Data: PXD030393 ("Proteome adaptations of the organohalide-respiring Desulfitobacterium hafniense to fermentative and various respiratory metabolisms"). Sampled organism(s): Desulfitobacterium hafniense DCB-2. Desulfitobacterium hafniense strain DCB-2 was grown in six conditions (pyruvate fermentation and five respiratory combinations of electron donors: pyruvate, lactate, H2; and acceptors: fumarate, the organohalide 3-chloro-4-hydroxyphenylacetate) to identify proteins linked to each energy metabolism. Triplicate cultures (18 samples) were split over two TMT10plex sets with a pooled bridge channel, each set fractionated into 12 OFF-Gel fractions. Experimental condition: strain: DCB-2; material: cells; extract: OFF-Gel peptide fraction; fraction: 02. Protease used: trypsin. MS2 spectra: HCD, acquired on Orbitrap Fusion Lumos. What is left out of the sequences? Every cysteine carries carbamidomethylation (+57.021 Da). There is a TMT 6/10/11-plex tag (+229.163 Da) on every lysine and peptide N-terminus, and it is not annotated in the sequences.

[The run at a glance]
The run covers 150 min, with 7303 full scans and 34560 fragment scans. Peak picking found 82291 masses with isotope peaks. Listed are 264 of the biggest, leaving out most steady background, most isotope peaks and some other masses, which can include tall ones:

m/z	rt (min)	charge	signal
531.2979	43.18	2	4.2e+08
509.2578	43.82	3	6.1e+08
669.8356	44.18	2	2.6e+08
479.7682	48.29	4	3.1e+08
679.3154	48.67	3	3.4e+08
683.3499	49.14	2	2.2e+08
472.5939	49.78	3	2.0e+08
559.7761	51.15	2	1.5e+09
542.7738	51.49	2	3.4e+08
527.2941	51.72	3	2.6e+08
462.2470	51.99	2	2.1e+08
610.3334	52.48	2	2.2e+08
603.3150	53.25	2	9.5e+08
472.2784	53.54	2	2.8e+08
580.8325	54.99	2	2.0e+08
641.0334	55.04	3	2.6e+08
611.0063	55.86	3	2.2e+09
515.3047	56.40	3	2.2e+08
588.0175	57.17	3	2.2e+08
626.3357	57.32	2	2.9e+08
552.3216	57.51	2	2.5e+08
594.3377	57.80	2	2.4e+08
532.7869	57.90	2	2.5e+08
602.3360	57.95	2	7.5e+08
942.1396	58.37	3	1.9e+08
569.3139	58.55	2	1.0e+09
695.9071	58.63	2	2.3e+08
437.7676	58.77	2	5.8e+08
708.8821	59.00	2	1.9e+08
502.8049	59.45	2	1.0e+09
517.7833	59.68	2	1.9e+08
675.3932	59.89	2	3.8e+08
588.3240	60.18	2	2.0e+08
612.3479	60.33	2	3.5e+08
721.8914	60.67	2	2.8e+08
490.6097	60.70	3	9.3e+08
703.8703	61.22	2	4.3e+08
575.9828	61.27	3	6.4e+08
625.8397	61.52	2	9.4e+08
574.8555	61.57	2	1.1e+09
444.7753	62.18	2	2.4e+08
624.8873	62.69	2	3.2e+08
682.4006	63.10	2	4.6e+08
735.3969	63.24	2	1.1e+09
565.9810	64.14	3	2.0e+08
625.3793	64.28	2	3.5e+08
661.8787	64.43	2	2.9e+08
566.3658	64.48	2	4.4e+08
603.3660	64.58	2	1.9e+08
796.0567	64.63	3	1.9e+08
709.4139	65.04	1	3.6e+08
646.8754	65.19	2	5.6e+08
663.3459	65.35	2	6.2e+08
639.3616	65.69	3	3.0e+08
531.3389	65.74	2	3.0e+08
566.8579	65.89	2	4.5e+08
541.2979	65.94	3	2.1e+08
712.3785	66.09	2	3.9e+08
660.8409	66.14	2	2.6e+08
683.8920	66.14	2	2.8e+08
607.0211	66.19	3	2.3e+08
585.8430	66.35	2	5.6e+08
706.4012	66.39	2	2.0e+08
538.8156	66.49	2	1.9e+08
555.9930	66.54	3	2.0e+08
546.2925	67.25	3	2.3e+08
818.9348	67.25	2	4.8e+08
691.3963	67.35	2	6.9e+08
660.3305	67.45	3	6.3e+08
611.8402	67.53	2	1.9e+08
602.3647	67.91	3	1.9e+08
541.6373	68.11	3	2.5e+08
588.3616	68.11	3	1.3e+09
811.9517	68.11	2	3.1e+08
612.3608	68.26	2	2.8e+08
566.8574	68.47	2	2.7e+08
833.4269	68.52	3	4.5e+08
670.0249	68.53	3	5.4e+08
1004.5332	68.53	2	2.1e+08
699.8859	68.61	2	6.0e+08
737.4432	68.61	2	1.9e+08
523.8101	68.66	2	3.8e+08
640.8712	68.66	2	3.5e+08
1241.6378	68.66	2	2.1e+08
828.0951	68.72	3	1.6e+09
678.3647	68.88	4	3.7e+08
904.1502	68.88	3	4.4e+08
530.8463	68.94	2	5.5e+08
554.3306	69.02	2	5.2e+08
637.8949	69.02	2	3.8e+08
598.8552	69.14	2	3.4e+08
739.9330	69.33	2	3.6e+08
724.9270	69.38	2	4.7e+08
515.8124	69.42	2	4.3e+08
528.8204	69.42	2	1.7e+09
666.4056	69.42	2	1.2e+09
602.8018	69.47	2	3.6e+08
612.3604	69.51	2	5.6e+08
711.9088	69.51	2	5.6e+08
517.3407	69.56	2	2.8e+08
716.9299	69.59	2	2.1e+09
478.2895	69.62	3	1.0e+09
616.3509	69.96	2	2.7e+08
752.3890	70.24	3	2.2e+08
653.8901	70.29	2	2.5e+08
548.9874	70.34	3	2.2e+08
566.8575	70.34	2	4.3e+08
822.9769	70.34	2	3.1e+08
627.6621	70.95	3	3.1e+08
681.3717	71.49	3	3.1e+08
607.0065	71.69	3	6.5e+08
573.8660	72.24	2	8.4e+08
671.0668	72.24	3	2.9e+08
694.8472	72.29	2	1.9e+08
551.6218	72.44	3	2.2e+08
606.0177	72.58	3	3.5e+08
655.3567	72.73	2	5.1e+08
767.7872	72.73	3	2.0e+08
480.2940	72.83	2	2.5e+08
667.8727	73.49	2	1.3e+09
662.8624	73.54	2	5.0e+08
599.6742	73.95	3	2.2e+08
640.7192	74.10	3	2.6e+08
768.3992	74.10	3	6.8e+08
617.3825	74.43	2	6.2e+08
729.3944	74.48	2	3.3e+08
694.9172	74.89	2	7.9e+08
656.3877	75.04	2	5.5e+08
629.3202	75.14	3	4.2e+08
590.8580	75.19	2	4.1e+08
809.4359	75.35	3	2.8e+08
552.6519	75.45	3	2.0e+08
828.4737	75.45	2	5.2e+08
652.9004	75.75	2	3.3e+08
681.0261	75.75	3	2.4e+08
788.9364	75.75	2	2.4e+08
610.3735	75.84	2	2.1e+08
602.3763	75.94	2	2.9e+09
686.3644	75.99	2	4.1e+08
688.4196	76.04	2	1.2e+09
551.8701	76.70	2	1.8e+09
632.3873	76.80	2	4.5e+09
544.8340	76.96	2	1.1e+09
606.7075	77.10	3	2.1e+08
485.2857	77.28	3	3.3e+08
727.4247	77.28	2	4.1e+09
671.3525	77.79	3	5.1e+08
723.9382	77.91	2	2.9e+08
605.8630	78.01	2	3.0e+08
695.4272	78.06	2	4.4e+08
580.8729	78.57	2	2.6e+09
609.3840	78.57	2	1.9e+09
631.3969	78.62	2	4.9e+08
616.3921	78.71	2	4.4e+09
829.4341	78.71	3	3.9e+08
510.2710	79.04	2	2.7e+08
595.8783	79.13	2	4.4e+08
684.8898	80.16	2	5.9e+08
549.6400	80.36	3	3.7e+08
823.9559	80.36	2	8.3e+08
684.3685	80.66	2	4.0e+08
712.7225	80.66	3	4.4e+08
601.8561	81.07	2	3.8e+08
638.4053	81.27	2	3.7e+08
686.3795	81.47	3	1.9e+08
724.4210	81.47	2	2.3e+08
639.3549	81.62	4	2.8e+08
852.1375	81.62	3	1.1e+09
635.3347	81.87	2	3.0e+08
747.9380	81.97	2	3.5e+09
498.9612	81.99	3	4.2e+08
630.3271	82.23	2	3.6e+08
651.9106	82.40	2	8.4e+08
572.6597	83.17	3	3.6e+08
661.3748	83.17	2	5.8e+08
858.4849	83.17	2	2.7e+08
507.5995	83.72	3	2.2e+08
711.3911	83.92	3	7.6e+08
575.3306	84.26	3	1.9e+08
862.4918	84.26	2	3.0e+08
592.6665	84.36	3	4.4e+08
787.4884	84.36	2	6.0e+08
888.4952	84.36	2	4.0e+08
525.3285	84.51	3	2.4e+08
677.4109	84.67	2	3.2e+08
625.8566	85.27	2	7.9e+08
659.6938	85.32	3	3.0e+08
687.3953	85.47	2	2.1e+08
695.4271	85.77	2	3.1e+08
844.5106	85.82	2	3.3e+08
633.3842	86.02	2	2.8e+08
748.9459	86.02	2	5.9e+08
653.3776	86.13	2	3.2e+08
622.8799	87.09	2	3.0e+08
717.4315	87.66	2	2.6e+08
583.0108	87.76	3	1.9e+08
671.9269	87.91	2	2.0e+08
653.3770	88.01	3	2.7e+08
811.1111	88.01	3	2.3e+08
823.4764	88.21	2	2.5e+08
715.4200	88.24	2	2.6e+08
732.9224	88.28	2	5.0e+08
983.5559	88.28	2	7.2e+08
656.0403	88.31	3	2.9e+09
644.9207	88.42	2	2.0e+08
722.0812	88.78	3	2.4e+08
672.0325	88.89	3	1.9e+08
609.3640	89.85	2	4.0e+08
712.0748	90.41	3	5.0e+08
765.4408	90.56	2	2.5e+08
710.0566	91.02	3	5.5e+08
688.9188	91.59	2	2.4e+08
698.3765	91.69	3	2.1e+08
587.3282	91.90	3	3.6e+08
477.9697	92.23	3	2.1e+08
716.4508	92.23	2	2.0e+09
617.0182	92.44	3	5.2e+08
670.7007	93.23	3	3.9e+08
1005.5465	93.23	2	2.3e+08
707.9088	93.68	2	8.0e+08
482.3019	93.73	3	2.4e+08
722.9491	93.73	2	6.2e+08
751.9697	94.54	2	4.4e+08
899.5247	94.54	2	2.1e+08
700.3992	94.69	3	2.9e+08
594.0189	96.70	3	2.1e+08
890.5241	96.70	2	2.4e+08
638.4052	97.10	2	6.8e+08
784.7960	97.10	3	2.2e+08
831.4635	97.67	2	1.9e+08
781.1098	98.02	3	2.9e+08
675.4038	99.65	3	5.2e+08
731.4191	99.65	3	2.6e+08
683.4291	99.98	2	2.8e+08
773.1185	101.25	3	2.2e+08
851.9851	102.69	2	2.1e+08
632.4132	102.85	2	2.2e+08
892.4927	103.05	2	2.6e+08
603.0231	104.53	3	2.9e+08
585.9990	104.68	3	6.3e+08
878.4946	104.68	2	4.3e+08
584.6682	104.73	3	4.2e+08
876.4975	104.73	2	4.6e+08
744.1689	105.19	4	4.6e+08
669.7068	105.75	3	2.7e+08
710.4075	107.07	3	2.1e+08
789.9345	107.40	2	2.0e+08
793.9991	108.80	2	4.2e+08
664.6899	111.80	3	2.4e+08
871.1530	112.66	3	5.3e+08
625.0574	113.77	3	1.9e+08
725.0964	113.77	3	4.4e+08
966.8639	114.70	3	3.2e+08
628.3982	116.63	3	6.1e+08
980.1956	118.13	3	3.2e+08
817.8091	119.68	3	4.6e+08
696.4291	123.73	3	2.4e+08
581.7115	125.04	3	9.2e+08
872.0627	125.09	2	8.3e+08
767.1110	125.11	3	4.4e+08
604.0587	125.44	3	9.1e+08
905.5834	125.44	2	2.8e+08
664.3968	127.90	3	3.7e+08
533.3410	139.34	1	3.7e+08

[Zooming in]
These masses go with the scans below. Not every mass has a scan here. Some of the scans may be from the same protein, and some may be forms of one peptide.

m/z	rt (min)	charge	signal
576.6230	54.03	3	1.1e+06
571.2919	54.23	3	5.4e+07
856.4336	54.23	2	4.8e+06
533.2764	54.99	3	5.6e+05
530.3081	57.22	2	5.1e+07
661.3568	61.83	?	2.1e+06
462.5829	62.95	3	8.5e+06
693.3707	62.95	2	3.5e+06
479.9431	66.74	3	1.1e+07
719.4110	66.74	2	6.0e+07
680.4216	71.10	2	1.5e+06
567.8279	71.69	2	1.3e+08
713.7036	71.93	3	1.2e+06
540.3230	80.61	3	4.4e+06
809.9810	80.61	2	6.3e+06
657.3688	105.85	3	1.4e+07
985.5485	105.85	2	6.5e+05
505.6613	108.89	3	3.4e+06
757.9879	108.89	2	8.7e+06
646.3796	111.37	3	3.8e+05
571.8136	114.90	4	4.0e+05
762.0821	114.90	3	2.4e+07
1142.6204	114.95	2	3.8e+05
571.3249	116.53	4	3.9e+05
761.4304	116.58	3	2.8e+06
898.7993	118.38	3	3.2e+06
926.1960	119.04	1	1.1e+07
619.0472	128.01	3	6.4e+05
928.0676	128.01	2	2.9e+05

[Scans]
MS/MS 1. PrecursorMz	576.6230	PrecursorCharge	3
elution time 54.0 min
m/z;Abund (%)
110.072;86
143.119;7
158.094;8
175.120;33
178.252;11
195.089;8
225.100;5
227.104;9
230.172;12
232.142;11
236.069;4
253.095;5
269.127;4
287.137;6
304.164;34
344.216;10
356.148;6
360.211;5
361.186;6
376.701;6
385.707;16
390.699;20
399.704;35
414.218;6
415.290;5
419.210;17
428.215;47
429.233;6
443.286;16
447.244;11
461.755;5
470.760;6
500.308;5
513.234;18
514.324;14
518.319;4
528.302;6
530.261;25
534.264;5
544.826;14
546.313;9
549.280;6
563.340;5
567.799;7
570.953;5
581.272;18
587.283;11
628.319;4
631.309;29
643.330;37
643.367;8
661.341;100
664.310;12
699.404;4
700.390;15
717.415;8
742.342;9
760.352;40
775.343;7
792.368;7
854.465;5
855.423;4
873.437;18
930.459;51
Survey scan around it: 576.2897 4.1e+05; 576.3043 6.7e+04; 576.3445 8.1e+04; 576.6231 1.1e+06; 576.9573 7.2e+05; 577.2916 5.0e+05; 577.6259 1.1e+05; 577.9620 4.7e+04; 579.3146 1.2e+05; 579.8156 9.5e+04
Annotated peaks: nothing assigned
Assignment: no peptide assigned

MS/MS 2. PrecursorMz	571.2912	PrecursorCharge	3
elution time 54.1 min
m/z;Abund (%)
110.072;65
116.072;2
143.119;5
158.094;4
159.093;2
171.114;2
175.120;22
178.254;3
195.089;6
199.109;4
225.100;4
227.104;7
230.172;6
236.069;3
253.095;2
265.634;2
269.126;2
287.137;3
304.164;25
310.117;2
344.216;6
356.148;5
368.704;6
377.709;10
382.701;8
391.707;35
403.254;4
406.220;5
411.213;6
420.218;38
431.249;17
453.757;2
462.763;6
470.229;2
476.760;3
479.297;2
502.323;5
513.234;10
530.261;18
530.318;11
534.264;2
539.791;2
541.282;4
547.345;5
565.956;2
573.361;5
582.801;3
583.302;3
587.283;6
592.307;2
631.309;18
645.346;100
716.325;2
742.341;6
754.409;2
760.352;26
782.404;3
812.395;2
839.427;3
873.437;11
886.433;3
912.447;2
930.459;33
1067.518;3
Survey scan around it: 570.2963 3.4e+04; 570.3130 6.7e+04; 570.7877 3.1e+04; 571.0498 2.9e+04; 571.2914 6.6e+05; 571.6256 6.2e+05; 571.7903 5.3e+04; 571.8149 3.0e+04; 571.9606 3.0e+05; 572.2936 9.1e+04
Annotated peaks: 175.120 (y1 +R); 304.164 (y2 +E); 530.261 (y4 +PE); 265.634 (y4(2+)); 631.309 (y5 +T); 760.352 (y6 +E); 873.437 (y7 +I); 930.459 (y8 +G); 1067.518 (y9 +H); 534.264 (y9(2+)); 344.216 (b1 +N); 431.249 (b2 +S); 530.318 (b3 +V); 645.346 (b4 +D); 782.404 (b5 +H); 391.707 (b5(2+)); 839.427 (b6 +G); 420.218 (b6(2+)); 476.760 (b7(2+) +I); 541.282 (b8(2+) +E); 158.094 (y1-17); 287.137 (y2-17); 513.234 (y4-17); 742.341 (y6-18); 912.447 (y8-18); 382.701 (b5-18(2+)); 411.213 (b6-18(2+)); 582.801 (b9-18(2+)); 403.254 (a2); 502.323 (a3); 754.409 (a5); 143.119 (internal GI-28); 171.114 (internal GI); 195.089 (internal HG); 199.109 (internal TP); 225.100 (internal DH-28); 227.104 (internal PE); 253.095 (internal DH); 310.117 (internal DHG); 356.148 (internal PEE); 110.072 (imm(H)); 230.172 (tag ion); 583.302 (b9-18(2+) isotope)
Assignment: NSVDHGIETPEER
Probability correct: 99%

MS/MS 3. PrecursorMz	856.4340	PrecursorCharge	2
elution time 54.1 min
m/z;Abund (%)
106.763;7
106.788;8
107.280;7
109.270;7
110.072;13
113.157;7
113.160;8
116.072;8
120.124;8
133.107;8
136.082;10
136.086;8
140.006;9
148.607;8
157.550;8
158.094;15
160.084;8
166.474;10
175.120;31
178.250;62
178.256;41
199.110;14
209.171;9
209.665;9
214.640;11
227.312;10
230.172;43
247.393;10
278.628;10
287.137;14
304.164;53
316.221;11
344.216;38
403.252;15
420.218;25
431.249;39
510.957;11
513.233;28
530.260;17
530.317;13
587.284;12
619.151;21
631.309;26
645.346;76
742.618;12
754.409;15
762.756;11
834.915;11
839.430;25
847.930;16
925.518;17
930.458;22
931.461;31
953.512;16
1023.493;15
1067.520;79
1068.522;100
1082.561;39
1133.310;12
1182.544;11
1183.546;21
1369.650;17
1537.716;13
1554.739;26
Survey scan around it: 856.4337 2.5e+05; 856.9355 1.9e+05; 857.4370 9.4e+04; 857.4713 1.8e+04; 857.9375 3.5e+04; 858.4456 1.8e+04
The same neutral mass as scan 2, in a different charge state and at about the same time. Recurring here: scan 2's b6, b6(2+), y1, y2, y4, y5, y8 and y9.
Annotated peaks: 175.120 (y1 +R); 304.164 (y2 +E); 530.260 (y4 +PE); 631.309 (y5 +T); 930.458 (y8 +GIE); 1067.520 (y9 +H); 1182.544 (y10 +D); 344.216 (b1 +N); 431.249 (b2 +S); 530.317 (b3 +V); 645.346 (b4 +D); 839.430 (b6 +HG); 420.218 (b6(2+)); 158.094 (y1-17); 287.137 (y2-17); 513.233 (y4-17); 316.221 (a1); 403.252 (a2); 199.110 (internal TP); 110.072 (imm(H)); 230.172 (tag ion); 1068.522 (y9 isotope)
Assignment: NSVDHGIETPEER
Probability correct: 99%

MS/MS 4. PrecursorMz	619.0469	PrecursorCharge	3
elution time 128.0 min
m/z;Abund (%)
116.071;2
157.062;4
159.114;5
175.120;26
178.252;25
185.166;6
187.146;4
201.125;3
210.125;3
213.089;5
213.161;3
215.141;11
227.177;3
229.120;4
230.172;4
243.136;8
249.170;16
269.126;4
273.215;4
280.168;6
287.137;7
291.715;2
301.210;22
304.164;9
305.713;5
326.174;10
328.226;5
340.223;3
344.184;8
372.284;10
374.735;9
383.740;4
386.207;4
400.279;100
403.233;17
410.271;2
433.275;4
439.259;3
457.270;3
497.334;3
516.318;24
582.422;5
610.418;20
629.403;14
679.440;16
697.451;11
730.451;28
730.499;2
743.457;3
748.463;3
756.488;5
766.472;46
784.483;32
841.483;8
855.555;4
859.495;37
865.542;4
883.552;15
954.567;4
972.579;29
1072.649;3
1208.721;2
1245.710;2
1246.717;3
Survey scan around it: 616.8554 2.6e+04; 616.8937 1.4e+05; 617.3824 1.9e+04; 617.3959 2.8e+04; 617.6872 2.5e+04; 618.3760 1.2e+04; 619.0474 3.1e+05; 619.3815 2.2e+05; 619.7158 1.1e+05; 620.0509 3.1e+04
Annotated peaks: 175.120 (y1 +R); 304.164 (y2 +E); 403.233 (y3 +V); 516.318 (y4 +L); 629.403 (y5 +L); 730.451 (y6 +T); 859.495 (y7 +E); 972.579 (y8 +L); 1245.710 (y11 +SSV); 301.210 (b1 +A); 400.279 (b2 +V); 497.334 (b3 +P); 610.418 (b4 +L); 697.451 (b5 +S); 784.483 (b6 +S); 883.552 (b7 +V); 287.137 (y2-17); 386.207 (y3-17); 841.483 (y7-18); 954.567 (y8-18); 679.440 (b5-18); 766.472 (b6-18); 865.542 (b7-18); 1208.721 (b10-18); 273.215 (a1); 372.284 (a2); 582.422 (a4); 756.488 (a6); 855.555 (a7); 185.166 (internal VL-28); 187.146 (internal TL-28); 201.125 (internal LS); 213.161 (internal VL); 215.141 (internal TL); 227.177 (internal LL); 229.120 (internal VE); 243.136 (internal LE); 326.174 (internal LET-18); 328.226 (internal TLL); 344.184 (internal LET); 457.270 (internal LETL); 230.172 (tag ion); 1246.717 (y11 isotope)
Assignment: AVPLSSVLETLLVER
Probability correct: 99%

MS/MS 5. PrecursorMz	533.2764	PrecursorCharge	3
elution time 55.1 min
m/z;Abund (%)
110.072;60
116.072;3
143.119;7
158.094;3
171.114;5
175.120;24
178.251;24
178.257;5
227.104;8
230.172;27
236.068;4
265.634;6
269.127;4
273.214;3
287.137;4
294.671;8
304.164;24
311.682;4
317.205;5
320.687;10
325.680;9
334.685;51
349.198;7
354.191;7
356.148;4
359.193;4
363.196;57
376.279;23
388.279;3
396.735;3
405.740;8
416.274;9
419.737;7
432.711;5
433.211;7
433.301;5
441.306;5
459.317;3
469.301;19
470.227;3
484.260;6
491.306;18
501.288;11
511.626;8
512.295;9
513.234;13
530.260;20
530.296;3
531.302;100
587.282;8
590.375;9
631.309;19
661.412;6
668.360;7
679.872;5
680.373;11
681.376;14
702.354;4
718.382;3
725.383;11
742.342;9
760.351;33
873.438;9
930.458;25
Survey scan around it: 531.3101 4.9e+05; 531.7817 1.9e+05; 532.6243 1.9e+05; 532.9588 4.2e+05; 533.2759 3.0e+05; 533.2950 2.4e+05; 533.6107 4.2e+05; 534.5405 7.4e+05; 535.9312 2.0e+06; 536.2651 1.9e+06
Relative to scan 2, this peptide measures about 114.04 Da lighter. Recurring here: scan 2's y1, y2, y4, y4(2+), y5, y6, y7 and y8. Moved by the same mass, divided by the ion's charge: scan 2's b2 to 317.205 (b1 here), b3 to 416.274 (b2 here), b4 to 531.302 (b3 here), b5 to 668.360 (b4 here), b5(2+) to 334.685 (b4(2+) here).
Annotated peaks: 175.120 (y1 +R); 304.164 (y2 +E); 433.211 (y3 +E); 530.260 (y4 +P); 265.634 (y4(2+)); 631.309 (y5 +T); 760.351 (y6 +E); 873.438 (y7 +I); 930.458 (y8 +G); 317.205 (b1 +S); 416.274 (b2 +V); 531.302 (b3 +D); 668.360 (b4 +H); 334.685 (b4(2+)); 725.383 (b5 +G); 363.196 (b5(2+)); 419.737 (b6(2+) +I); 484.260 (b7(2+) +E); 158.094 (y1-17); 287.137 (y2-17); 513.234 (y4-17); 742.342 (y6-18); 325.680 (b4-18(2+)); 354.191 (b5-18(2+)); 388.279 (a2); 143.119 (internal GI-28); 171.114 (internal GI); 227.104 (internal PE); 356.148 (internal PEE); 110.072 (imm(H)); 230.172 (tag ion)
Assignment: SVDHGIETPEER
Probability correct: 99%

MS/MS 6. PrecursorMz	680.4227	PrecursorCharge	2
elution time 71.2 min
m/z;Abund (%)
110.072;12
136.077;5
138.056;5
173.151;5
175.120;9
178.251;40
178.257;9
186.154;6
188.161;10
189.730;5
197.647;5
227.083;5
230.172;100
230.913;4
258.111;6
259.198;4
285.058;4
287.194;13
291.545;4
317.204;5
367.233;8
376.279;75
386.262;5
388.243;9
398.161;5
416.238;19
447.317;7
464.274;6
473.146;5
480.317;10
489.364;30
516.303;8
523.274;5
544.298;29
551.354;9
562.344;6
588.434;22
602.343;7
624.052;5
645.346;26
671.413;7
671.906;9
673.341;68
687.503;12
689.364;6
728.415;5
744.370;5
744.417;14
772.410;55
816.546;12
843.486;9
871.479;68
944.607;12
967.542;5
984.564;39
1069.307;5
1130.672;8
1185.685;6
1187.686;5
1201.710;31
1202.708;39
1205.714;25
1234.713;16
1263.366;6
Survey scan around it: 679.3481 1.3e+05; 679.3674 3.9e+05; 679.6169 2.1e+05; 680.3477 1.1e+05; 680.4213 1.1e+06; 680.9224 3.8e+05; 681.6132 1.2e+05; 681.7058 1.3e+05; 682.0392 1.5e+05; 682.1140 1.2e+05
Annotated peaks: 376.279 (y1 +K); 489.364 (y2 +I); 588.434 (y3 +V); 687.503 (y4 +V); 816.546 (y5 +E); 944.607 (y6 +Q); 287.194 (b1 +G); 416.238 (b2 +Q[Deamidated]); 544.298 (b3 +Q); 673.341 (b4 +E); 772.410 (b5 +V); 871.479 (b6 +V); 984.564 (b7 +I); 967.542 (b7-17); 259.198 (a1); 388.243 (a2); 516.303 (a3); 645.346 (a4); 744.417 (a5); 843.486 (a6); 671.413 (precursor-18(2+)); 671.906 (precursor-17(2+)); 258.111 (internal Q[Deamidated]Q); 230.172 (tag ion)
Assignment: GQ[Deamidated]QEVVIK
Probability correct: 99%

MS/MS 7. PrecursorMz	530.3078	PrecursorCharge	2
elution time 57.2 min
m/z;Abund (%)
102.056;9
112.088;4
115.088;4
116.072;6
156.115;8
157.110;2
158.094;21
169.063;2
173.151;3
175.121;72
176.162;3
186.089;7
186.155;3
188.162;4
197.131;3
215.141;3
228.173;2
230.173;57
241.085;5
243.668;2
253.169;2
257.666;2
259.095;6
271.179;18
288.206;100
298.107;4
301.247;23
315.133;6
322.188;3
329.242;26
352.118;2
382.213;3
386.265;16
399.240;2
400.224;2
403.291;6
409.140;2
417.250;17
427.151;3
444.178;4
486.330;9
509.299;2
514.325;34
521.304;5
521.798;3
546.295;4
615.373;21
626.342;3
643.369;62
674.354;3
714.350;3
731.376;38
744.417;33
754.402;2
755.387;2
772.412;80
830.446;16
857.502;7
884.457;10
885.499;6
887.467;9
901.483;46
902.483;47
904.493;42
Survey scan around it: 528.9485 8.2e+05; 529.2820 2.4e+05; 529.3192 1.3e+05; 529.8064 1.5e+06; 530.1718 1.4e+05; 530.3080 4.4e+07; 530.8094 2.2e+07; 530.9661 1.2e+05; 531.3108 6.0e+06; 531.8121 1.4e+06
Annotated peaks: 175.121 (y1 +R); 288.206 (y2 +L); 417.250 (y3 +E); 546.295 (y4 +E); 674.354 (y5 +Q); 731.376 (y6 +G); 329.242 (b1 +V); 386.265 (b2 +G); 514.325 (b3 +Q); 643.369 (b4 +E); 772.412 (b5 +E); 885.499 (b6 +L); 157.110 (y1-18); 158.094 (y1-17); 271.179 (y2-17); 399.240 (y3-18); 400.224 (y3-17); 714.350 (y6-17); 626.342 (b4-17); 754.402 (b5-18); 755.387 (b5-17); 301.247 (a1); 486.330 (a3); 615.373 (a4); 744.417 (a5); 857.502 (a6); 521.304 (precursor-18(2+)); 521.798 (precursor-17(2+)); 186.089 (internal GQ); 241.085 (internal EE-18); 259.095 (internal EE); 315.133 (internal GQE); 444.178 (internal GQEE); 102.056 (imm(E)); 112.088 (imm(R-17)); 230.173 (tag ion)
Assignment: VGQEELR
Probability correct: 99%

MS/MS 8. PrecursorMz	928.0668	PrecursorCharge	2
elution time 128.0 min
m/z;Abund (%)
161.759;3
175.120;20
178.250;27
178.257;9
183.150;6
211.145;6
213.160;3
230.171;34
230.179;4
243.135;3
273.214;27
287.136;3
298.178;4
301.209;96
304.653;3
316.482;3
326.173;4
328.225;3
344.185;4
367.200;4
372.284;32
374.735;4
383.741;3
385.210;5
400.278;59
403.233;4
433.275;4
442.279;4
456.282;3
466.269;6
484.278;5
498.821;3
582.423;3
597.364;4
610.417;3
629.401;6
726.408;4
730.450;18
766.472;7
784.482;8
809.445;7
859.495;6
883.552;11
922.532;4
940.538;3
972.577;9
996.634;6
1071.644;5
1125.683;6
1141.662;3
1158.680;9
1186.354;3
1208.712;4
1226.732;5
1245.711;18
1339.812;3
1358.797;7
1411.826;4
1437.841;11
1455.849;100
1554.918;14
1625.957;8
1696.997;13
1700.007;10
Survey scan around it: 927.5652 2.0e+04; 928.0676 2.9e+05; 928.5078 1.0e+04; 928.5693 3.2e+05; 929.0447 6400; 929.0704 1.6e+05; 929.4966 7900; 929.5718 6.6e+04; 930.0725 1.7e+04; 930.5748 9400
Same neutral mass as scan 4, in a different charge state and at about the same time. The peaks in common include that scan's b7, y1, y3, y5, y6, y7, y8 and y11.
Annotated peaks: 175.120 (y1 +R); 403.233 (y3 +VE); 629.401 (y5 +LL); 730.450 (y6 +T); 859.495 (y7 +E); 972.577 (y8 +L); 1071.644 (y9 +V); 1158.680 (y10 +S); 1245.711 (y11 +S); 1358.797 (y12 +L); 1455.849 (y13 +P); 1554.918 (y14 +V); 301.209 (b1 +A); 400.278 (b2 +V); 610.417 (b4 +PL); 784.482 (b6 +SS); 883.552 (b7 +V); 996.634 (b8 +L); 1125.683 (b9 +E); 1226.732 (b10 +T); 1339.812 (b11 +L); 287.136 (y2-17); 1141.662 (y10-17); 1437.841 (y13-18); 766.472 (b6-18); 1208.712 (b10-18); 273.214 (a1); 372.284 (a2); 582.423 (a4); 183.150 (internal PL-28); 211.145 (internal PL); 213.160 (internal VL); 243.135 (internal LE); 298.178 (internal PLS); 326.173 (internal LET-18); 328.225 (internal TLL); 344.185 (internal LET); 385.210 (internal PLSS); 484.278 (internal PLSSV); 597.364 (internal PLSSVL); 230.171 (tag ion)
Assignment: AVPLSSVLETLLVER
Probability correct: 99%

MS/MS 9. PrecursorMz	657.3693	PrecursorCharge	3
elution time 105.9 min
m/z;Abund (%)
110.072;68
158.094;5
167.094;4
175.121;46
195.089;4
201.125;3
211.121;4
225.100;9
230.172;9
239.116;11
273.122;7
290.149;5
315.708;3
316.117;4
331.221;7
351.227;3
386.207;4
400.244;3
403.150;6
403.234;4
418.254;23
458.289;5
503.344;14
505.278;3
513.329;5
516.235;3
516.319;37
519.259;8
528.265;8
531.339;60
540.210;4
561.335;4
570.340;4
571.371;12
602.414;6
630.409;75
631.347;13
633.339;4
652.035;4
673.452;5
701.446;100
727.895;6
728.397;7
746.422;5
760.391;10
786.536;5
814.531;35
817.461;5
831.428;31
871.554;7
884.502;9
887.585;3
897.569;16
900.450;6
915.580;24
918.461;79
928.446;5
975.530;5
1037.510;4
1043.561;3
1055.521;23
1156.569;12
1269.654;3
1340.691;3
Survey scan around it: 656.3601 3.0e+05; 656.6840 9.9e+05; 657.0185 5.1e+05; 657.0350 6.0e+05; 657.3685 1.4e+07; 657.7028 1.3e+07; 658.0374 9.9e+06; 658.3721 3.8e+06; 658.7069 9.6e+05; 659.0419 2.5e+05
Annotated peaks: 175.121 (y1 +R); 290.149 (y2 +D); 403.234 (y3 +L); 516.319 (y4 +L); 631.347 (y5 +D); 760.391 (y6 +E); 831.428 (y7 +A); 918.461 (y8 +S); 1055.521 (y9 +H); 528.265 (y9(2+)); 1156.569 (y10 +T); 1269.654 (y11 +L); 1340.691 (y12 +A); 331.221 (b1 +T); 418.254 (b2 +S); 531.339 (b3 +I); 630.409 (b4 +V); 701.446 (b5 +A); 814.531 (b6 +L); 915.580 (b7 +T); 570.340 (b9(2+) +HS); 727.895 (b12(2+) +AED); 158.094 (y1-17); 273.122 (y2-17); 386.207 (y3-17); 900.450 (y8-18); 1037.510 (y9-18); 519.259 (y9-18(2+)); 400.244 (b2-18); 513.329 (b3-18); 897.569 (b7-18); 561.335 (b9-18(2+)); 503.344 (a3); 602.414 (a4); 673.452 (a5); 786.536 (a6); 887.585 (a7); 201.125 (internal SI); 211.121 (internal TH-28); 225.100 (internal HS); 239.116 (internal TH); 316.117 (internal AED); 403.150 (internal SAED); 110.072 (imm(H)); 230.172 (tag ion); 728.397 (b12(2+) isotope)
Assignment: TSIVALTHSAEDLLDR
Probability correct: 99%

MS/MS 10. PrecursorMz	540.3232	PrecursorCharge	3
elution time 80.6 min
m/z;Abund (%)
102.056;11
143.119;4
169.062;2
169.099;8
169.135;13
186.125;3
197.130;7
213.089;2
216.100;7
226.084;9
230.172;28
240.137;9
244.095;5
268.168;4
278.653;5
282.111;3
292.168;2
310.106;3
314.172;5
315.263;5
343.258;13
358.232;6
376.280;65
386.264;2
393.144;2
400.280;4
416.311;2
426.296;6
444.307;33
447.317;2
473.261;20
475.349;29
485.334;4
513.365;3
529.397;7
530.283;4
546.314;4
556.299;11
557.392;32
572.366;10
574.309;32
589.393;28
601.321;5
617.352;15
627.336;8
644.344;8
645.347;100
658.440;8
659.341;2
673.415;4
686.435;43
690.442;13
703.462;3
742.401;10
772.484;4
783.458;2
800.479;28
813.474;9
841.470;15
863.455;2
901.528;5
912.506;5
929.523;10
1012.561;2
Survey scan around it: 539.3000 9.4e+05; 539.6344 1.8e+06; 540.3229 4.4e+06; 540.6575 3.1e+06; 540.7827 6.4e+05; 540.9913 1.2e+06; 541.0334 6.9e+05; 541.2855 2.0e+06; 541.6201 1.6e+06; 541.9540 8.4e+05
Annotated peaks: 376.280 (y1 +K); 475.349 (y2 +V); 589.393 (y3 +N); 690.442 (y4 +T); 343.258 (b1 +L); 444.307 (b2 +T); 557.392 (b3 +L); 686.435 (b4 +E); 800.479 (b5 +N); 929.523 (b6 +E); 572.366 (y3-17); 673.415 (y4-17); 426.296 (b2-18); 783.458 (b5-17); 1012.561 (b7-18); 315.263 (a1); 416.311 (a2); 529.397 (a3); 658.440 (a4); 772.484 (a5); 901.528 (a6); 216.100 (internal TN); 226.084 (internal EN-18); 244.095 (internal EN); 102.056 (imm(E)); 230.172 (tag ion)
Assignment: LTLENETNVK
Probability correct: 99%

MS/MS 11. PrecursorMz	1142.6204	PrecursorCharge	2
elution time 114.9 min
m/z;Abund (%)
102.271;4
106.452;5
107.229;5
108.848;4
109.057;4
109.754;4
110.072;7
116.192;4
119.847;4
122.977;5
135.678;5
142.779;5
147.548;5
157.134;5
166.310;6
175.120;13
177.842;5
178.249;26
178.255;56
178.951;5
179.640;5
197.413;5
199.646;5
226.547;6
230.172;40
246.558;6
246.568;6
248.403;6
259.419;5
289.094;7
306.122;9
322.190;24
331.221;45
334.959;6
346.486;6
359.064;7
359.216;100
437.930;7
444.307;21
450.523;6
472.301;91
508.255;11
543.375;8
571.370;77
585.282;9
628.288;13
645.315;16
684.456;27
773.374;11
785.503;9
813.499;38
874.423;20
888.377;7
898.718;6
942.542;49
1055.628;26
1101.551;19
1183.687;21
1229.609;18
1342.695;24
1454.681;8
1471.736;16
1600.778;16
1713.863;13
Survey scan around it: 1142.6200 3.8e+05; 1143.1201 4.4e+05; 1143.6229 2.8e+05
Annotated peaks: 175.120 (y1 +R); 322.190 (y2 +F); 508.255 (y4 +GE); 645.315 (y5 +H); 773.374 (y6 +Q); 874.423 (y7 +T); 1101.551 (y9 +NI); 1229.609 (y10 +Q); 1342.695 (y11 +I); 1471.736 (y12 +E); 1600.778 (y13 +E); 1713.863 (y14 +L); 359.216 (b1 +E); 472.301 (b2 +L); 571.370 (b3 +V); 684.456 (b4 +L); 813.499 (b5 +E); 942.542 (b6 +E); 1055.628 (b7 +I); 1183.687 (b8 +Q); 628.288 (y5-17); 331.221 (a1); 444.307 (a2); 543.375 (a3); 785.503 (a5); 110.072 (imm(H)); 230.172 (tag ion)
Assignment: ELVLEEIQNITQHGEFR
Probability correct: 99%

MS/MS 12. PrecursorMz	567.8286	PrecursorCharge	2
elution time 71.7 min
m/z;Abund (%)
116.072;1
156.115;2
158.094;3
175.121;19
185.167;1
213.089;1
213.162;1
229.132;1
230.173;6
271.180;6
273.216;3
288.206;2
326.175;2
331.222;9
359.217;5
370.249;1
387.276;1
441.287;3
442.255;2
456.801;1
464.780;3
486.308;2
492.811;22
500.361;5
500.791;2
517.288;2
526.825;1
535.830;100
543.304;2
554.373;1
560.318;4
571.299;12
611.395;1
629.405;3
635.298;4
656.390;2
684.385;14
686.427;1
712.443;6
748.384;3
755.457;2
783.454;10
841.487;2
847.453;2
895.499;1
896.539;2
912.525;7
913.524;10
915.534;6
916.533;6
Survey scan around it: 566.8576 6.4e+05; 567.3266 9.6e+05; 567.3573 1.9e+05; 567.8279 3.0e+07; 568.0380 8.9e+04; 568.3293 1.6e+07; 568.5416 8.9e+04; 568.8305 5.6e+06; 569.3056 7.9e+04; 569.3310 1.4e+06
Annotated peaks: 175.121 (y1 +R); 288.206 (y2 +L); 387.276 (y3 +V); 500.361 (y4 +L); 629.405 (y5 +E); 359.217 (b1 +E); 635.298 (b3 +M[Oxidation]E); 748.384 (b4 +L); 847.453 (b5 +V); 158.094 (y1-17); 271.180 (y2-17); 370.249 (y3-17); 611.395 (y5-18); 712.443 (y6-64); 442.255 (b2-64); 571.299 (b3-64); 684.385 (b4-64); 783.454 (b5-64); 896.539 (b6-64); 331.222 (a1); 535.830 (precursor-64(2+)); 230.173 (tag ion)
Assignment: EM[Oxidation]ELVLR
Probability correct: 99%

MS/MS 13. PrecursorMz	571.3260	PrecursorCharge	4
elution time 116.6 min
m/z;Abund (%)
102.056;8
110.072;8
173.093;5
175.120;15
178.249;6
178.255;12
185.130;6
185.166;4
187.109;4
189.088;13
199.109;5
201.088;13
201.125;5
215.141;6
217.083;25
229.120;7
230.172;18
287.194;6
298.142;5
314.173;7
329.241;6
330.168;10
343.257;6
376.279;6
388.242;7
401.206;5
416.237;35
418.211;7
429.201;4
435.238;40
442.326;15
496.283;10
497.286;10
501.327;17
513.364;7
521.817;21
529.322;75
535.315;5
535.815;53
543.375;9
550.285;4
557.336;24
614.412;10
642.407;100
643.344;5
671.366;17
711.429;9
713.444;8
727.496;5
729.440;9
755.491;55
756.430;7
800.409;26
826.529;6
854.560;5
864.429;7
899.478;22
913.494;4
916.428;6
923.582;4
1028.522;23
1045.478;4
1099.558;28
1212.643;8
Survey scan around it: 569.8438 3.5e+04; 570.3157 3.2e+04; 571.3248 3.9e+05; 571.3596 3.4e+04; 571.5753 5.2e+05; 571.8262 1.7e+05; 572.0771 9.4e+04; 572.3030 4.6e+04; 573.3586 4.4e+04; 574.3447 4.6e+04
Annotated peaks: 175.120 (y1 +R); 435.238 (y3 +PY); 671.366 (y5 +VH); 800.409 (y6 +E); 899.478 (y7 +V); 1028.522 (y8 +E); 1099.558 (y9 +A); 550.285 (y9(2+)); 1212.643 (y10 +L); 287.194 (b1 +G); 416.237 (b2 +E); 529.322 (b3 +I); 642.407 (b4 +L); 755.491 (b5 +L); 854.560 (b6 +V); 418.211 (y3-17); 923.582 (b7-18); 388.242 (a2); 501.327 (a3); 614.412 (a4); 727.496 (a5); 173.093 (internal AE-28); 185.130 (internal LA); 187.109 (internal VS); 189.088 (internal SE-28); 201.088 (internal AE); 201.125 (internal EV-28); 217.083 (internal SE); 229.120 (internal EV); 314.173 (internal ELA); 330.168 (internal SEL); 401.206 (internal SELA); 429.201 (internal AEVE); 102.056 (imm(E)); 110.072 (imm(H)); 230.172 (tag ion)
Assignment: GEILLVSELAEVEVHPYR
Probability correct: 99%

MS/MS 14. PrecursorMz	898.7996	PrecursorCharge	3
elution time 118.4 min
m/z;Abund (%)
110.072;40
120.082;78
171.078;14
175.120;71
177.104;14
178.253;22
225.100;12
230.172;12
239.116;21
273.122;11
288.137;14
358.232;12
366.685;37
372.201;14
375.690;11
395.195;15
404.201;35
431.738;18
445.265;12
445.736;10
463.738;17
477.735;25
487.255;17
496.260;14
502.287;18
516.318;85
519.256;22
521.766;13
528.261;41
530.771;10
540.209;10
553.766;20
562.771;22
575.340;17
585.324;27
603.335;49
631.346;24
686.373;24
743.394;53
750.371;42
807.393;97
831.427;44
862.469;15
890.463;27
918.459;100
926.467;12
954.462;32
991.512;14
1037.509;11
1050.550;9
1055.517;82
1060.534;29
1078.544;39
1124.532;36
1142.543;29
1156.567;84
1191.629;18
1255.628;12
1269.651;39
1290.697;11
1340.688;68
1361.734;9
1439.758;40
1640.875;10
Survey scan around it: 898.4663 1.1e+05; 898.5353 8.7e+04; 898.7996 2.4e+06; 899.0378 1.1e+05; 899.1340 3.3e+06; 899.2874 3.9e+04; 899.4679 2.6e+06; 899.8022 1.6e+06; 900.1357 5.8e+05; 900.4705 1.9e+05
Against scan 9, the neutral mass is about 724.29 Da heavier. The peaks in common include that scan's y4, y5, y7, y8, y9(2+), y10, y11 and y12. Moved by the same mass: scan 9's b1 to 1055.517 (b9 here), b2 to 1142.543 (b10 here), b3 to 1255.628 (b11 here).
Annotated peaks: 175.120 (y1 +R); 516.318 (y4 +LLD); 631.346 (y5 +D); 831.427 (y7 +AE); 918.459 (y8 +S); 528.261 (y9(2+) +H); 1156.567 (y10 +T); 1269.651 (y11 +L); 1340.688 (y12 +A); 1439.758 (y13 +V); 358.232 (b2 +GA); 445.265 (b3 +S); 502.287 (b4 +G); 603.335 (b5 +T); 750.371 (b6 +M[Oxidation]); 807.393 (b7 +G); 954.462 (b8 +F); 1055.517 (b9 +T); 1142.543 (b10 +S); 1255.628 (b11 +I); 273.122 (y2-17); 519.256 (y9-18(2+)); 585.324 (b5-18); 686.373 (b6-64); 743.394 (b7-64); 890.463 (b8-64); 991.512 (b9-64); 1037.509 (b9-18); 1078.544 (b10-64); 1124.532 (b10-18); 1191.629 (b11-64); 1290.697 (b12-64); 1361.734 (b13-64); 575.340 (a5); 926.467 (a8); 225.100 (internal HS); 239.116 (internal TH); 110.072 (imm(H)); 120.082 (imm(F)); 230.172 (tag ion)
Assignment: GASGTM[Oxidation]GFTSIVALTHSAEDLLDR
Probability correct: 99%

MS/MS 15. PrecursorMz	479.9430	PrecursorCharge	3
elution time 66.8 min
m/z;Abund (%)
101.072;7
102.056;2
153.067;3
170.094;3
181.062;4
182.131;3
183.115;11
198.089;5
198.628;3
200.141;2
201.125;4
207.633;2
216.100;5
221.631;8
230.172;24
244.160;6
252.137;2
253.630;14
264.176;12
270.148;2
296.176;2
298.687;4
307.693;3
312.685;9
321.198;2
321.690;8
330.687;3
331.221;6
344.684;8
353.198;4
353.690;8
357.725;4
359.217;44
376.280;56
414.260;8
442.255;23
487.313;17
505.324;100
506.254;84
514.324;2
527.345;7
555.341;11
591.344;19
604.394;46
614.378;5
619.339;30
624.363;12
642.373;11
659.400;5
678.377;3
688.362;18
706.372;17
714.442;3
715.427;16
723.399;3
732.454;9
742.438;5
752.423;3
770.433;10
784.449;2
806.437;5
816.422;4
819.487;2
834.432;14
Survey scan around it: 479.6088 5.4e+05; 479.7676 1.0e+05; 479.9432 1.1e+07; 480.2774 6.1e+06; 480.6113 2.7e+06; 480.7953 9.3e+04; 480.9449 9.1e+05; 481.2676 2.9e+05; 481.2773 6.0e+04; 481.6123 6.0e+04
Annotated peaks: 376.280 (y1 +K); 505.324 (y2 +E); 604.394 (y3 +V); 732.454 (y4 +Q); 819.487 (y5 +S); 359.217 (b1 +E); 506.254 (b2 +M[Oxidation]); 619.339 (b3 +L); 706.372 (b4 +S); 834.432 (b5 +Q); 487.313 (y2-18); 244.160 (y2-18(2+)); 714.442 (y4-18); 715.427 (y4-17); 357.725 (y4-18(2+)); 442.255 (b2-64); 555.341 (b3-64); 642.373 (b4-64); 688.362 (b4-18); 770.433 (b5-64); 816.422 (b5-18); 331.221 (a1); 591.344 (a3); 678.377 (a4); 806.437 (a5); 183.115 (internal LS-18); 198.089 (internal SQ-18); 201.125 (internal LS); 216.100 (internal SQ); 101.072 (imm(Q)); 102.056 (imm(E)); 230.172 (tag ion)
Assignment: EM[Oxidation]LSQVEK
Probability correct: 99%

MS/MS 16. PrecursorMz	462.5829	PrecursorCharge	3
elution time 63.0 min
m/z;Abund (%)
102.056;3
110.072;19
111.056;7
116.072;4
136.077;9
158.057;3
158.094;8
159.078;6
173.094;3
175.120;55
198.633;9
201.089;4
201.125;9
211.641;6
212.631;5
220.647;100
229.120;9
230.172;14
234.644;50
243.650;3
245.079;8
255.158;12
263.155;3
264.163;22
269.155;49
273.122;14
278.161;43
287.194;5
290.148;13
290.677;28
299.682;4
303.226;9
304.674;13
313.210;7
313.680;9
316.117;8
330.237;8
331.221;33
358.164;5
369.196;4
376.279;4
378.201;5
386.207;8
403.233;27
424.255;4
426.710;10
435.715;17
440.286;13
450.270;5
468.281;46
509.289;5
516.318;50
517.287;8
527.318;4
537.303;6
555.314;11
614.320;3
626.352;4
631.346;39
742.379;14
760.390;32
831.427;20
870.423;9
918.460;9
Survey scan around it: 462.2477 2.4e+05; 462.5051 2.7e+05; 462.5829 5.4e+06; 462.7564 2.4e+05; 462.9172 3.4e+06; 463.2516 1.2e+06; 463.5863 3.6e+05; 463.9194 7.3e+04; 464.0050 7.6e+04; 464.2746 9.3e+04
Compared with scan 9, this peptide measures about 584.36 Da lighter. Recurring here: scan 9's y1, y2, y3, y4, y5, y6, y7 and y8. Shifted by that mass, divided by the ion's charge: that scan's b9(2+) to 278.161 (b3(2+) here), b12(2+) to 435.715 (b6(2+) here).
Annotated peaks: 175.120 (y1 +R); 290.148 (y2 +D); 403.233 (y3 +L); 516.318 (y4 +L); 631.346 (y5 +D); 760.390 (y6 +E); 831.427 (y7 +A); 918.460 (y8 +S); 331.221 (b1 +T); 468.281 (b2 +H); 234.644 (b2(2+)); 555.314 (b3 +S); 278.161 (b3(2+)); 626.352 (b4 +A); 313.680 (b4(2+)); 378.201 (b5(2+) +E); 870.423 (b6 +D); 435.715 (b6(2+)); 158.094 (y1-17); 273.122 (y2-17); 386.207 (y3-17); 614.320 (y5-17); 742.379 (y6-18); 450.270 (b2-18); 537.303 (b3-18); 269.155 (b3-18(2+)); 304.674 (b4-18(2+)); 369.196 (b5-18(2+)); 426.710 (b6-18(2+)); 303.226 (a1); 440.286 (a2); 527.318 (a3); 159.078 (internal SA); 173.094 (internal AE-28); 201.089 (internal AE); 201.125 (internal DL-28); 229.120 (internal DL); 245.079 (internal ED); 316.117 (internal AED); 358.164 (internal EDL); 102.056 (imm(E)); 110.072 (imm(H)); 230.172 (tag ion)
Assignment: THSAEDLLDR
Probability correct: 99%

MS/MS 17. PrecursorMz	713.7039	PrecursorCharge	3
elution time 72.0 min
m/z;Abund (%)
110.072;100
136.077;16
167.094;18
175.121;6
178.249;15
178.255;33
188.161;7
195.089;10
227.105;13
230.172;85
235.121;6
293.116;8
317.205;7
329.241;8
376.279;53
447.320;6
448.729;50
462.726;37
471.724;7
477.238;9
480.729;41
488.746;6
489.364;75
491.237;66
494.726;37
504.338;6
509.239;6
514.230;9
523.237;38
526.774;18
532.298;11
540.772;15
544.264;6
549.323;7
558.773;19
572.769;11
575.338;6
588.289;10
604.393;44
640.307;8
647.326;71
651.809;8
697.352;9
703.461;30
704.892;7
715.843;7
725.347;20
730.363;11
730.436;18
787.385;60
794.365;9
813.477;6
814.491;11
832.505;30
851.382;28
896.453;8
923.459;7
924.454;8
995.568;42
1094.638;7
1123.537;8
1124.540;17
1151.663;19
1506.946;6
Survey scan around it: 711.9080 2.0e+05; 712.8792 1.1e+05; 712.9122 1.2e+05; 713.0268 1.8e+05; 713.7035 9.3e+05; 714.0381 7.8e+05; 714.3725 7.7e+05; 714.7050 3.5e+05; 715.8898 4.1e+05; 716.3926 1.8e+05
Annotated peaks: 376.279 (y1 +K); 489.364 (y2 +I); 604.393 (y3 +D); 703.461 (y4 +V); 832.505 (y5 +Q[Deamidated]); 995.568 (y6 +Y); 1094.638 (y7 +V); 1151.663 (y8 +G); 317.205 (b1 +S); 532.298 (b3 +SQ); 647.326 (b4 +D); 794.365 (b5 +M[Oxidation]); 851.382 (b6 +G); 494.726 (b7(2+) +H); 523.237 (b8(2+) +G); 572.769 (b9(2+) +V); 814.491 (y5-18); 730.363 (b5-64); 787.385 (b6-64); 514.230 (b8-18(2+)); 167.094 (internal GH-28); 195.089 (internal GH); 293.116 (internal YQ[Deamidated]); 110.072 (imm(H)); 136.077 (imm(Y)); 230.172 (tag ion)
Assignment: SSQDM[Oxidation]GHGVYQ[Deamidated]VDIK
Probability correct: 99%

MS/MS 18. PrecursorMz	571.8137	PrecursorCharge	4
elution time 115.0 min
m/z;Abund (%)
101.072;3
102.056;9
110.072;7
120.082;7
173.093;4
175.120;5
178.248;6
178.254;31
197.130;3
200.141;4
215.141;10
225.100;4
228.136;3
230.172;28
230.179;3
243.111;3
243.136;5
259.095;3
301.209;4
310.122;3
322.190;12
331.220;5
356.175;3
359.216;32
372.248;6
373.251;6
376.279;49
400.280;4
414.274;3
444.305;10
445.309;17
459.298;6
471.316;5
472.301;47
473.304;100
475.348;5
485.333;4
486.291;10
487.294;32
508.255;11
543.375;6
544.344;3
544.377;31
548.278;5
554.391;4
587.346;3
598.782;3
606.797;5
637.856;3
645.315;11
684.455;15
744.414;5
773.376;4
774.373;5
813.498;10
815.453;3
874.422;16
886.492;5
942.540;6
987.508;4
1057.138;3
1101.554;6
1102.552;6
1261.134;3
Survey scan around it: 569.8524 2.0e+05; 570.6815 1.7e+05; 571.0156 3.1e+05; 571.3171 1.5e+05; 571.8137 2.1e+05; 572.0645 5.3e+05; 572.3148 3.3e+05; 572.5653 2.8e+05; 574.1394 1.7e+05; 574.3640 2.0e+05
Same neutral mass as scan 11, in a different charge state and at about the same time. The peaks in common include that scan's b6, y1, y2, y4, y5, y6, y7 and y9.
Annotated peaks: 175.120 (y1 +R); 322.190 (y2 +F); 508.255 (y4 +GE); 645.315 (y5 +H); 773.376 (y6 +Q); 874.422 (y7 +T); 987.508 (y8 +I); 1101.554 (y9 +N); 359.216 (b1 +E); 472.301 (b2 +L); 684.455 (b4 +VL); 813.498 (b5 +E); 942.540 (b6 +E); 606.797 (y10-17(2+)); 331.220 (a1); 444.305 (a2); 543.375 (a3); 101.072 (imm(Q)); 102.056 (imm(E)); 110.072 (imm(H)); 120.082 (imm(F)); 230.172 (tag ion); 1102.552 (y9 isotope)
Assignment: ELVLEEIQNITQHGEFR
Probability correct: 99%

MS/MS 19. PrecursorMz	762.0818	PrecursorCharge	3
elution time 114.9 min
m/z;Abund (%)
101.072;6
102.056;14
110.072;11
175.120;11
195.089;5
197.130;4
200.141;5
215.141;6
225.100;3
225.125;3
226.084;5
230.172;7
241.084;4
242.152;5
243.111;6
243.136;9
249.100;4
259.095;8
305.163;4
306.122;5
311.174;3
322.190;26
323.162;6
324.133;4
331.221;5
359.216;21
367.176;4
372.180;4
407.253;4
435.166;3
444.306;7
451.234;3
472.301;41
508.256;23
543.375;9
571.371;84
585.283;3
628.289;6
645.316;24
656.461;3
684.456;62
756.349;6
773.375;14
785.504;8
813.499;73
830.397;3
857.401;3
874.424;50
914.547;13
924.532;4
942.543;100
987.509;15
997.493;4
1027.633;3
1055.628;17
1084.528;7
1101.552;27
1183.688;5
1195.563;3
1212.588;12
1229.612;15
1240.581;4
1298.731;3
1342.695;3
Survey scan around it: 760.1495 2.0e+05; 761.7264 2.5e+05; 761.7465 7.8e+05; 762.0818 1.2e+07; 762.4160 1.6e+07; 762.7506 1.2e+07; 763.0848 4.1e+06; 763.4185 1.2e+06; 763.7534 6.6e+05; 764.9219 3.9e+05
Same neutral mass as scan 18, in a different charge state and at about the same time. Recurring here: that scan's y1, y2, y4, y5, y6, y7, y8 and y9.
Annotated peaks: 175.120 (y1 +R); 322.190 (y2 +F); 451.234 (y3 +E); 508.256 (y4 +G); 645.316 (y5 +H); 323.162 (y5(2+)); 773.375 (y6 +Q); 874.424 (y7 +T); 987.509 (y8 +I); 1101.552 (y9 +N); 1229.612 (y10 +Q); 1342.695 (y11 +I); 359.216 (b1 +E); 472.301 (b2 +L); 571.371 (b3 +V); 684.456 (b4 +L); 813.499 (b5 +E); 942.543 (b6 +E); 1055.628 (b7 +I); 1183.688 (b8 +Q); 305.163 (y2-17); 628.289 (y5-17); 756.349 (y6-17); 857.401 (y7-17); 1084.528 (y9-17); 1212.588 (y10-17); 924.532 (b6-18); 331.221 (a1); 444.306 (a2); 543.375 (a3); 656.461 (a4); 785.504 (a5); 914.547 (a6); 1027.633 (a7); 195.089 (internal HG); 197.130 (internal IT-18); 215.141 (internal IT); 225.125 (internal LE-18); 241.084 (internal EE-18); 242.152 (internal IQ); 243.111 (internal QN); 243.136 (internal LE); 259.095 (internal EE); 306.122 (internal HGE-18); 324.133 (internal HGE); 367.176 (internal TQH); 372.180 (internal LEE); 101.072 (imm(Q)); 102.056 (imm(E)); 110.072 (imm(H)); 230.172 (tag ion)
Assignment: ELVLEEIQNITQHGEFR
Probability correct: 99%

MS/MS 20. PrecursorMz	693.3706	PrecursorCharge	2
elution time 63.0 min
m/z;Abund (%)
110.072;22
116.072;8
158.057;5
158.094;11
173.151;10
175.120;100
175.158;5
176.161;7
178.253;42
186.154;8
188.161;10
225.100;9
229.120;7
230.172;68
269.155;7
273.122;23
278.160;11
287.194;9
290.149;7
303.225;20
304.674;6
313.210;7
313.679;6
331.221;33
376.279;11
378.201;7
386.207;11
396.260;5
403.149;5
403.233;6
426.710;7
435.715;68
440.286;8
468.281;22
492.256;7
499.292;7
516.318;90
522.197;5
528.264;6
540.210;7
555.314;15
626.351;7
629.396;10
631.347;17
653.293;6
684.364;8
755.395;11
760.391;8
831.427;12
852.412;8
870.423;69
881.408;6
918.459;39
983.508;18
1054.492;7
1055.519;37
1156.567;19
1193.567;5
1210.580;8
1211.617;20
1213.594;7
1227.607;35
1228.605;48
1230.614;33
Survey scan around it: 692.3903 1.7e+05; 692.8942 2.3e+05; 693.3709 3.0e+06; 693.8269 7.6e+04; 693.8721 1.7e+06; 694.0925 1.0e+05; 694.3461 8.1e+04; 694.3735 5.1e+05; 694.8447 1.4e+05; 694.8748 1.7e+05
Same neutral mass as scan 16, in a different charge state and at about the same time. Shared peaks include that scan's y1, y2, y3, y4, y5, y6, y7 and y8.
Annotated peaks: 175.120 (y1 +R); 290.149 (y2 +D); 403.233 (y3 +L); 516.318 (y4 +L); 631.347 (y5 +D); 760.391 (y6 +E); 831.427 (y7 +A); 918.459 (y8 +S); 1055.519 (y9 +H); 528.264 (y9(2+)); 331.221 (b1 +T); 468.281 (b2 +H); 555.314 (b3 +S); 626.351 (b4 +A); 755.395 (b5 +E); 378.201 (b5(2+)); 870.423 (b6 +D); 435.715 (b6(2+)); 983.508 (b7 +L); 492.256 (b7(2+)); 1211.617 (b9 +LD); 158.094 (y1-17); 273.122 (y2-17); 386.207 (y3-17); 499.292 (y4-17); 852.412 (b6-18); 426.710 (b6-18(2+)); 303.225 (a1); 440.286 (a2); 684.364 (precursor-18(2+)); 225.100 (internal HS); 229.120 (internal DL); 403.149 (internal SAED); 110.072 (imm(H)); 230.172 (tag ion)
Assignment: THSAEDLLDR
Probability correct: 99%

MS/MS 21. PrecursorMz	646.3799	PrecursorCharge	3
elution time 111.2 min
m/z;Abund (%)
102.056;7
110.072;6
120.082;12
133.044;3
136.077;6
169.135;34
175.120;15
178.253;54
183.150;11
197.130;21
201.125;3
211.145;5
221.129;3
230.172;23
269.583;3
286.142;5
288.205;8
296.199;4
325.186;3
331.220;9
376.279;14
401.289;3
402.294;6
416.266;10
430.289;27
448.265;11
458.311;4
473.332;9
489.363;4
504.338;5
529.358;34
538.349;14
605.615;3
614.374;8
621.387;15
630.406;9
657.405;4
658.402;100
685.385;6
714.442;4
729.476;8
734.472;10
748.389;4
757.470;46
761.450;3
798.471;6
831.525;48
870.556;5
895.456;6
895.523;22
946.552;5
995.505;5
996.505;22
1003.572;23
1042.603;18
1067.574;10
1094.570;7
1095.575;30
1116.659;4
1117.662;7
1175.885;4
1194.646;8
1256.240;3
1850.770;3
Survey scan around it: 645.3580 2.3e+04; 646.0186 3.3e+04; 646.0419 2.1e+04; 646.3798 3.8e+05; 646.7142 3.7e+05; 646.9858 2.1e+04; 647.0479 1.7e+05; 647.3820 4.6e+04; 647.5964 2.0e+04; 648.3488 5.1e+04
Annotated peaks: 175.120 (y1 +R); 288.205 (y2 +I); 401.289 (y3 +L); 538.349 (y4 +H); 685.385 (y5 +M[Oxidation]); 798.471 (y6 +L); 895.523 (y7 +P); 448.265 (y7(2+)); 1067.574 (y9 +GD); 331.220 (b1 +T); 430.289 (b2 +V); 529.358 (b3 +V); 658.402 (b4 +E); 757.470 (b5 +V); 870.556 (b6 +I); 1042.603 (b8 +GD); 621.387 (y5-64); 734.472 (y6-64); 831.525 (y7-64); 416.266 (y7-64(2+)); 946.552 (y8-64); 1003.572 (y9-64); 1116.659 (y10-64); 402.294 (a2); 630.406 (a4); 729.476 (a5); 183.150 (internal PL-28); 211.145 (internal PL); 286.142 (internal IGD); 102.056 (imm(E)); 110.072 (imm(H)); 230.172 (tag ion)
Assignment: TVVEVIGDPLM[Oxidation]HLIR
Probability correct: 99%

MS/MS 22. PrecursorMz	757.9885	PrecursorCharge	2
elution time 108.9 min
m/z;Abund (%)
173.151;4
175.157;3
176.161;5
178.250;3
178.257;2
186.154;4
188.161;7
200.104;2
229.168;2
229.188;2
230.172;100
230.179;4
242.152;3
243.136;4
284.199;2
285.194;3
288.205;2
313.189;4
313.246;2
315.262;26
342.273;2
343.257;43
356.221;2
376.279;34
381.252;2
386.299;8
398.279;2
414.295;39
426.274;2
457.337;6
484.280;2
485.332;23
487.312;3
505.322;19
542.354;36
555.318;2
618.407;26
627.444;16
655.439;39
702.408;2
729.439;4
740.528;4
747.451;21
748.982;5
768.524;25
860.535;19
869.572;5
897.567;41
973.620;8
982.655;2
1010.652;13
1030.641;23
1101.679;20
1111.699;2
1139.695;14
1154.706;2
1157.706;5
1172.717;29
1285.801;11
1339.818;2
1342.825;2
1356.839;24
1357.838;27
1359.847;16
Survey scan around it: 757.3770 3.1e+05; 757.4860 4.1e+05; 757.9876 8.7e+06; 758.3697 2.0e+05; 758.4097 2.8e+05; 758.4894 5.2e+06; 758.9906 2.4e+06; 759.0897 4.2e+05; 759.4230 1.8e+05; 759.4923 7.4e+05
Annotated peaks: 376.279 (y1 +K); 505.322 (y2 +E); 618.407 (y3 +L); 747.451 (y4 +Q[Deamidated]); 860.535 (y5 +L); 973.620 (y6 +L); 487.312 (y6(2+)); 1030.641 (y7 +G); 1101.679 (y8 +A); 1172.717 (y9 +A); 343.257 (b1 +L); 414.295 (b2 +A); 485.332 (b3 +A); 542.354 (b4 +G); 655.439 (b5 +L); 768.524 (b6 +L); 897.567 (b7 +Q[Deamidated]); 1010.652 (b8 +L); 1139.695 (b9 +E); 729.439 (y4-18); 1154.706 (y9-18); 315.262 (a1); 386.299 (a2); 457.337 (a3); 627.444 (a5); 740.528 (a6); 869.572 (a7); 982.655 (a8); 1111.699 (a9); 748.982 (precursor-18(2+)); 200.104 (internal AAG); 242.152 (internal AGL); 243.136 (internal LQ[Deamidated]); 284.199 (internal GLL); 313.189 (internal AAGL); 356.221 (internal LLQ[Deamidated]); 230.172 (tag ion)
Assignment: LAAGLLQ[Deamidated]LEK
Probability correct: 99%

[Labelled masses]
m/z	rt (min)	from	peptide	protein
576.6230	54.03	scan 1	unassigned	-
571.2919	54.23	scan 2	NSVDHGIETPEER	Chemotaxis protein CheA (B8FTS1)
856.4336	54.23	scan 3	NSVDHGIETPEER	Chemotaxis protein CheA (B8FTS1)
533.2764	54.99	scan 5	SVDHGIETPEER	Chemotaxis protein CheA (B8FTS1)
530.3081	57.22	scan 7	VGQEELR	Uncharacterized protein (B8FWL0)
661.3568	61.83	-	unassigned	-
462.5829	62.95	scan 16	THSAEDLLDR	Chemotaxis protein CheA (B8FTS1)
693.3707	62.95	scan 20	THSAEDLLDR	Chemotaxis protein CheA (B8FTS1)
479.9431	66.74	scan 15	EM[Oxidation]LSQVEK	Chemotaxis protein CheA (B8FTS1)
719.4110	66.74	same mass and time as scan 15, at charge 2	EM[Oxidation]LSQVEK	Chemotaxis protein CheA (B8FTS1)
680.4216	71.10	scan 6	GQ[Deamidated]QEVVIK	Chemotaxis protein CheA (B8FTS1)
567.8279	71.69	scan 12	EM[Oxidation]ELVLR	Chemotaxis protein CheA (B8FTS1)
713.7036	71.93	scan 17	SSQDM[Oxidation]GHGVYQ[Deamidated]VDIK	Chemotaxis protein CheA (B8FTS1)
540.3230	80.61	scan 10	LTLENETNVK	Uncharacterized protein (B8FWL0)
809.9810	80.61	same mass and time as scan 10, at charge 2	LTLENETNVK	Uncharacterized protein (B8FWL0)
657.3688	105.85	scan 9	TSIVALTHSAEDLLDR	Chemotaxis protein CheA (B8FTS1)
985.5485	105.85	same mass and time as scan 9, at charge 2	TSIVALTHSAEDLLDR	Chemotaxis protein CheA (B8FTS1)
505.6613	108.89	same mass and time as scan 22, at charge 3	LAAGLLQ[Deamidated]LEK	Chemotaxis protein CheA (B8FTS1)
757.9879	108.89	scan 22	LAAGLLQ[Deamidated]LEK	Chemotaxis protein CheA (B8FTS1)
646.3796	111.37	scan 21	TVVEVIGDPLM[Oxidation]HLIR	Chemotaxis protein CheA (B8FTS1)
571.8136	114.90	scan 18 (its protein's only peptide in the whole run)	ELVLEEIQNITQHGEFR	Hydrogenase maturation protease (B8FWF4) (rests on one peptide)
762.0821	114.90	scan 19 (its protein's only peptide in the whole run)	ELVLEEIQNITQHGEFR	Hydrogenase maturation protease (B8FWF4) (rests on one peptide)
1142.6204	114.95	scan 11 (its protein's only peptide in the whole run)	ELVLEEIQNITQHGEFR	Hydrogenase maturation protease (B8FWF4) (rests on one peptide)
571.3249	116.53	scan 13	GEILLVSELAEVEVHPYR	Chemotaxis protein CheA (B8FTS1)
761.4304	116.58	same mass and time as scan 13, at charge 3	GEILLVSELAEVEVHPYR	Chemotaxis protein CheA (B8FTS1)
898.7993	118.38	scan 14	GASGTM[Oxidation]GFTSIVALTHSAEDLLDR	Chemotaxis protein CheA (B8FTS1)
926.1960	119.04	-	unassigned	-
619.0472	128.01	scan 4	AVPLSSVLETLLVER	Chemotaxis protein CheA (B8FTS1)
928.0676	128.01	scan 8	AVPLSSVLETLLVER	Chemotaxis protein CheA (B8FTS1)

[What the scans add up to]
- Scans 2, 3, 4, 5, 6, 8, 9, 12, 13, 14, 15, 16, 17, 20, 21 and 22: 13 peptides of Chemotaxis protein CheA (Dhaf_4155, B8FTS1). These scans cover residues 31-40, 60-83, 108-115, 175-189, 247-264, 429-435, 444-471, 605-619 and 680-687 of its 729 residues.
- Scans 7 and 10: 2 peptides of Uncharacterized protein (Dhaf_4507, B8FWL0). These scans cover residues 28-34 and 84-93 of its 136 residues.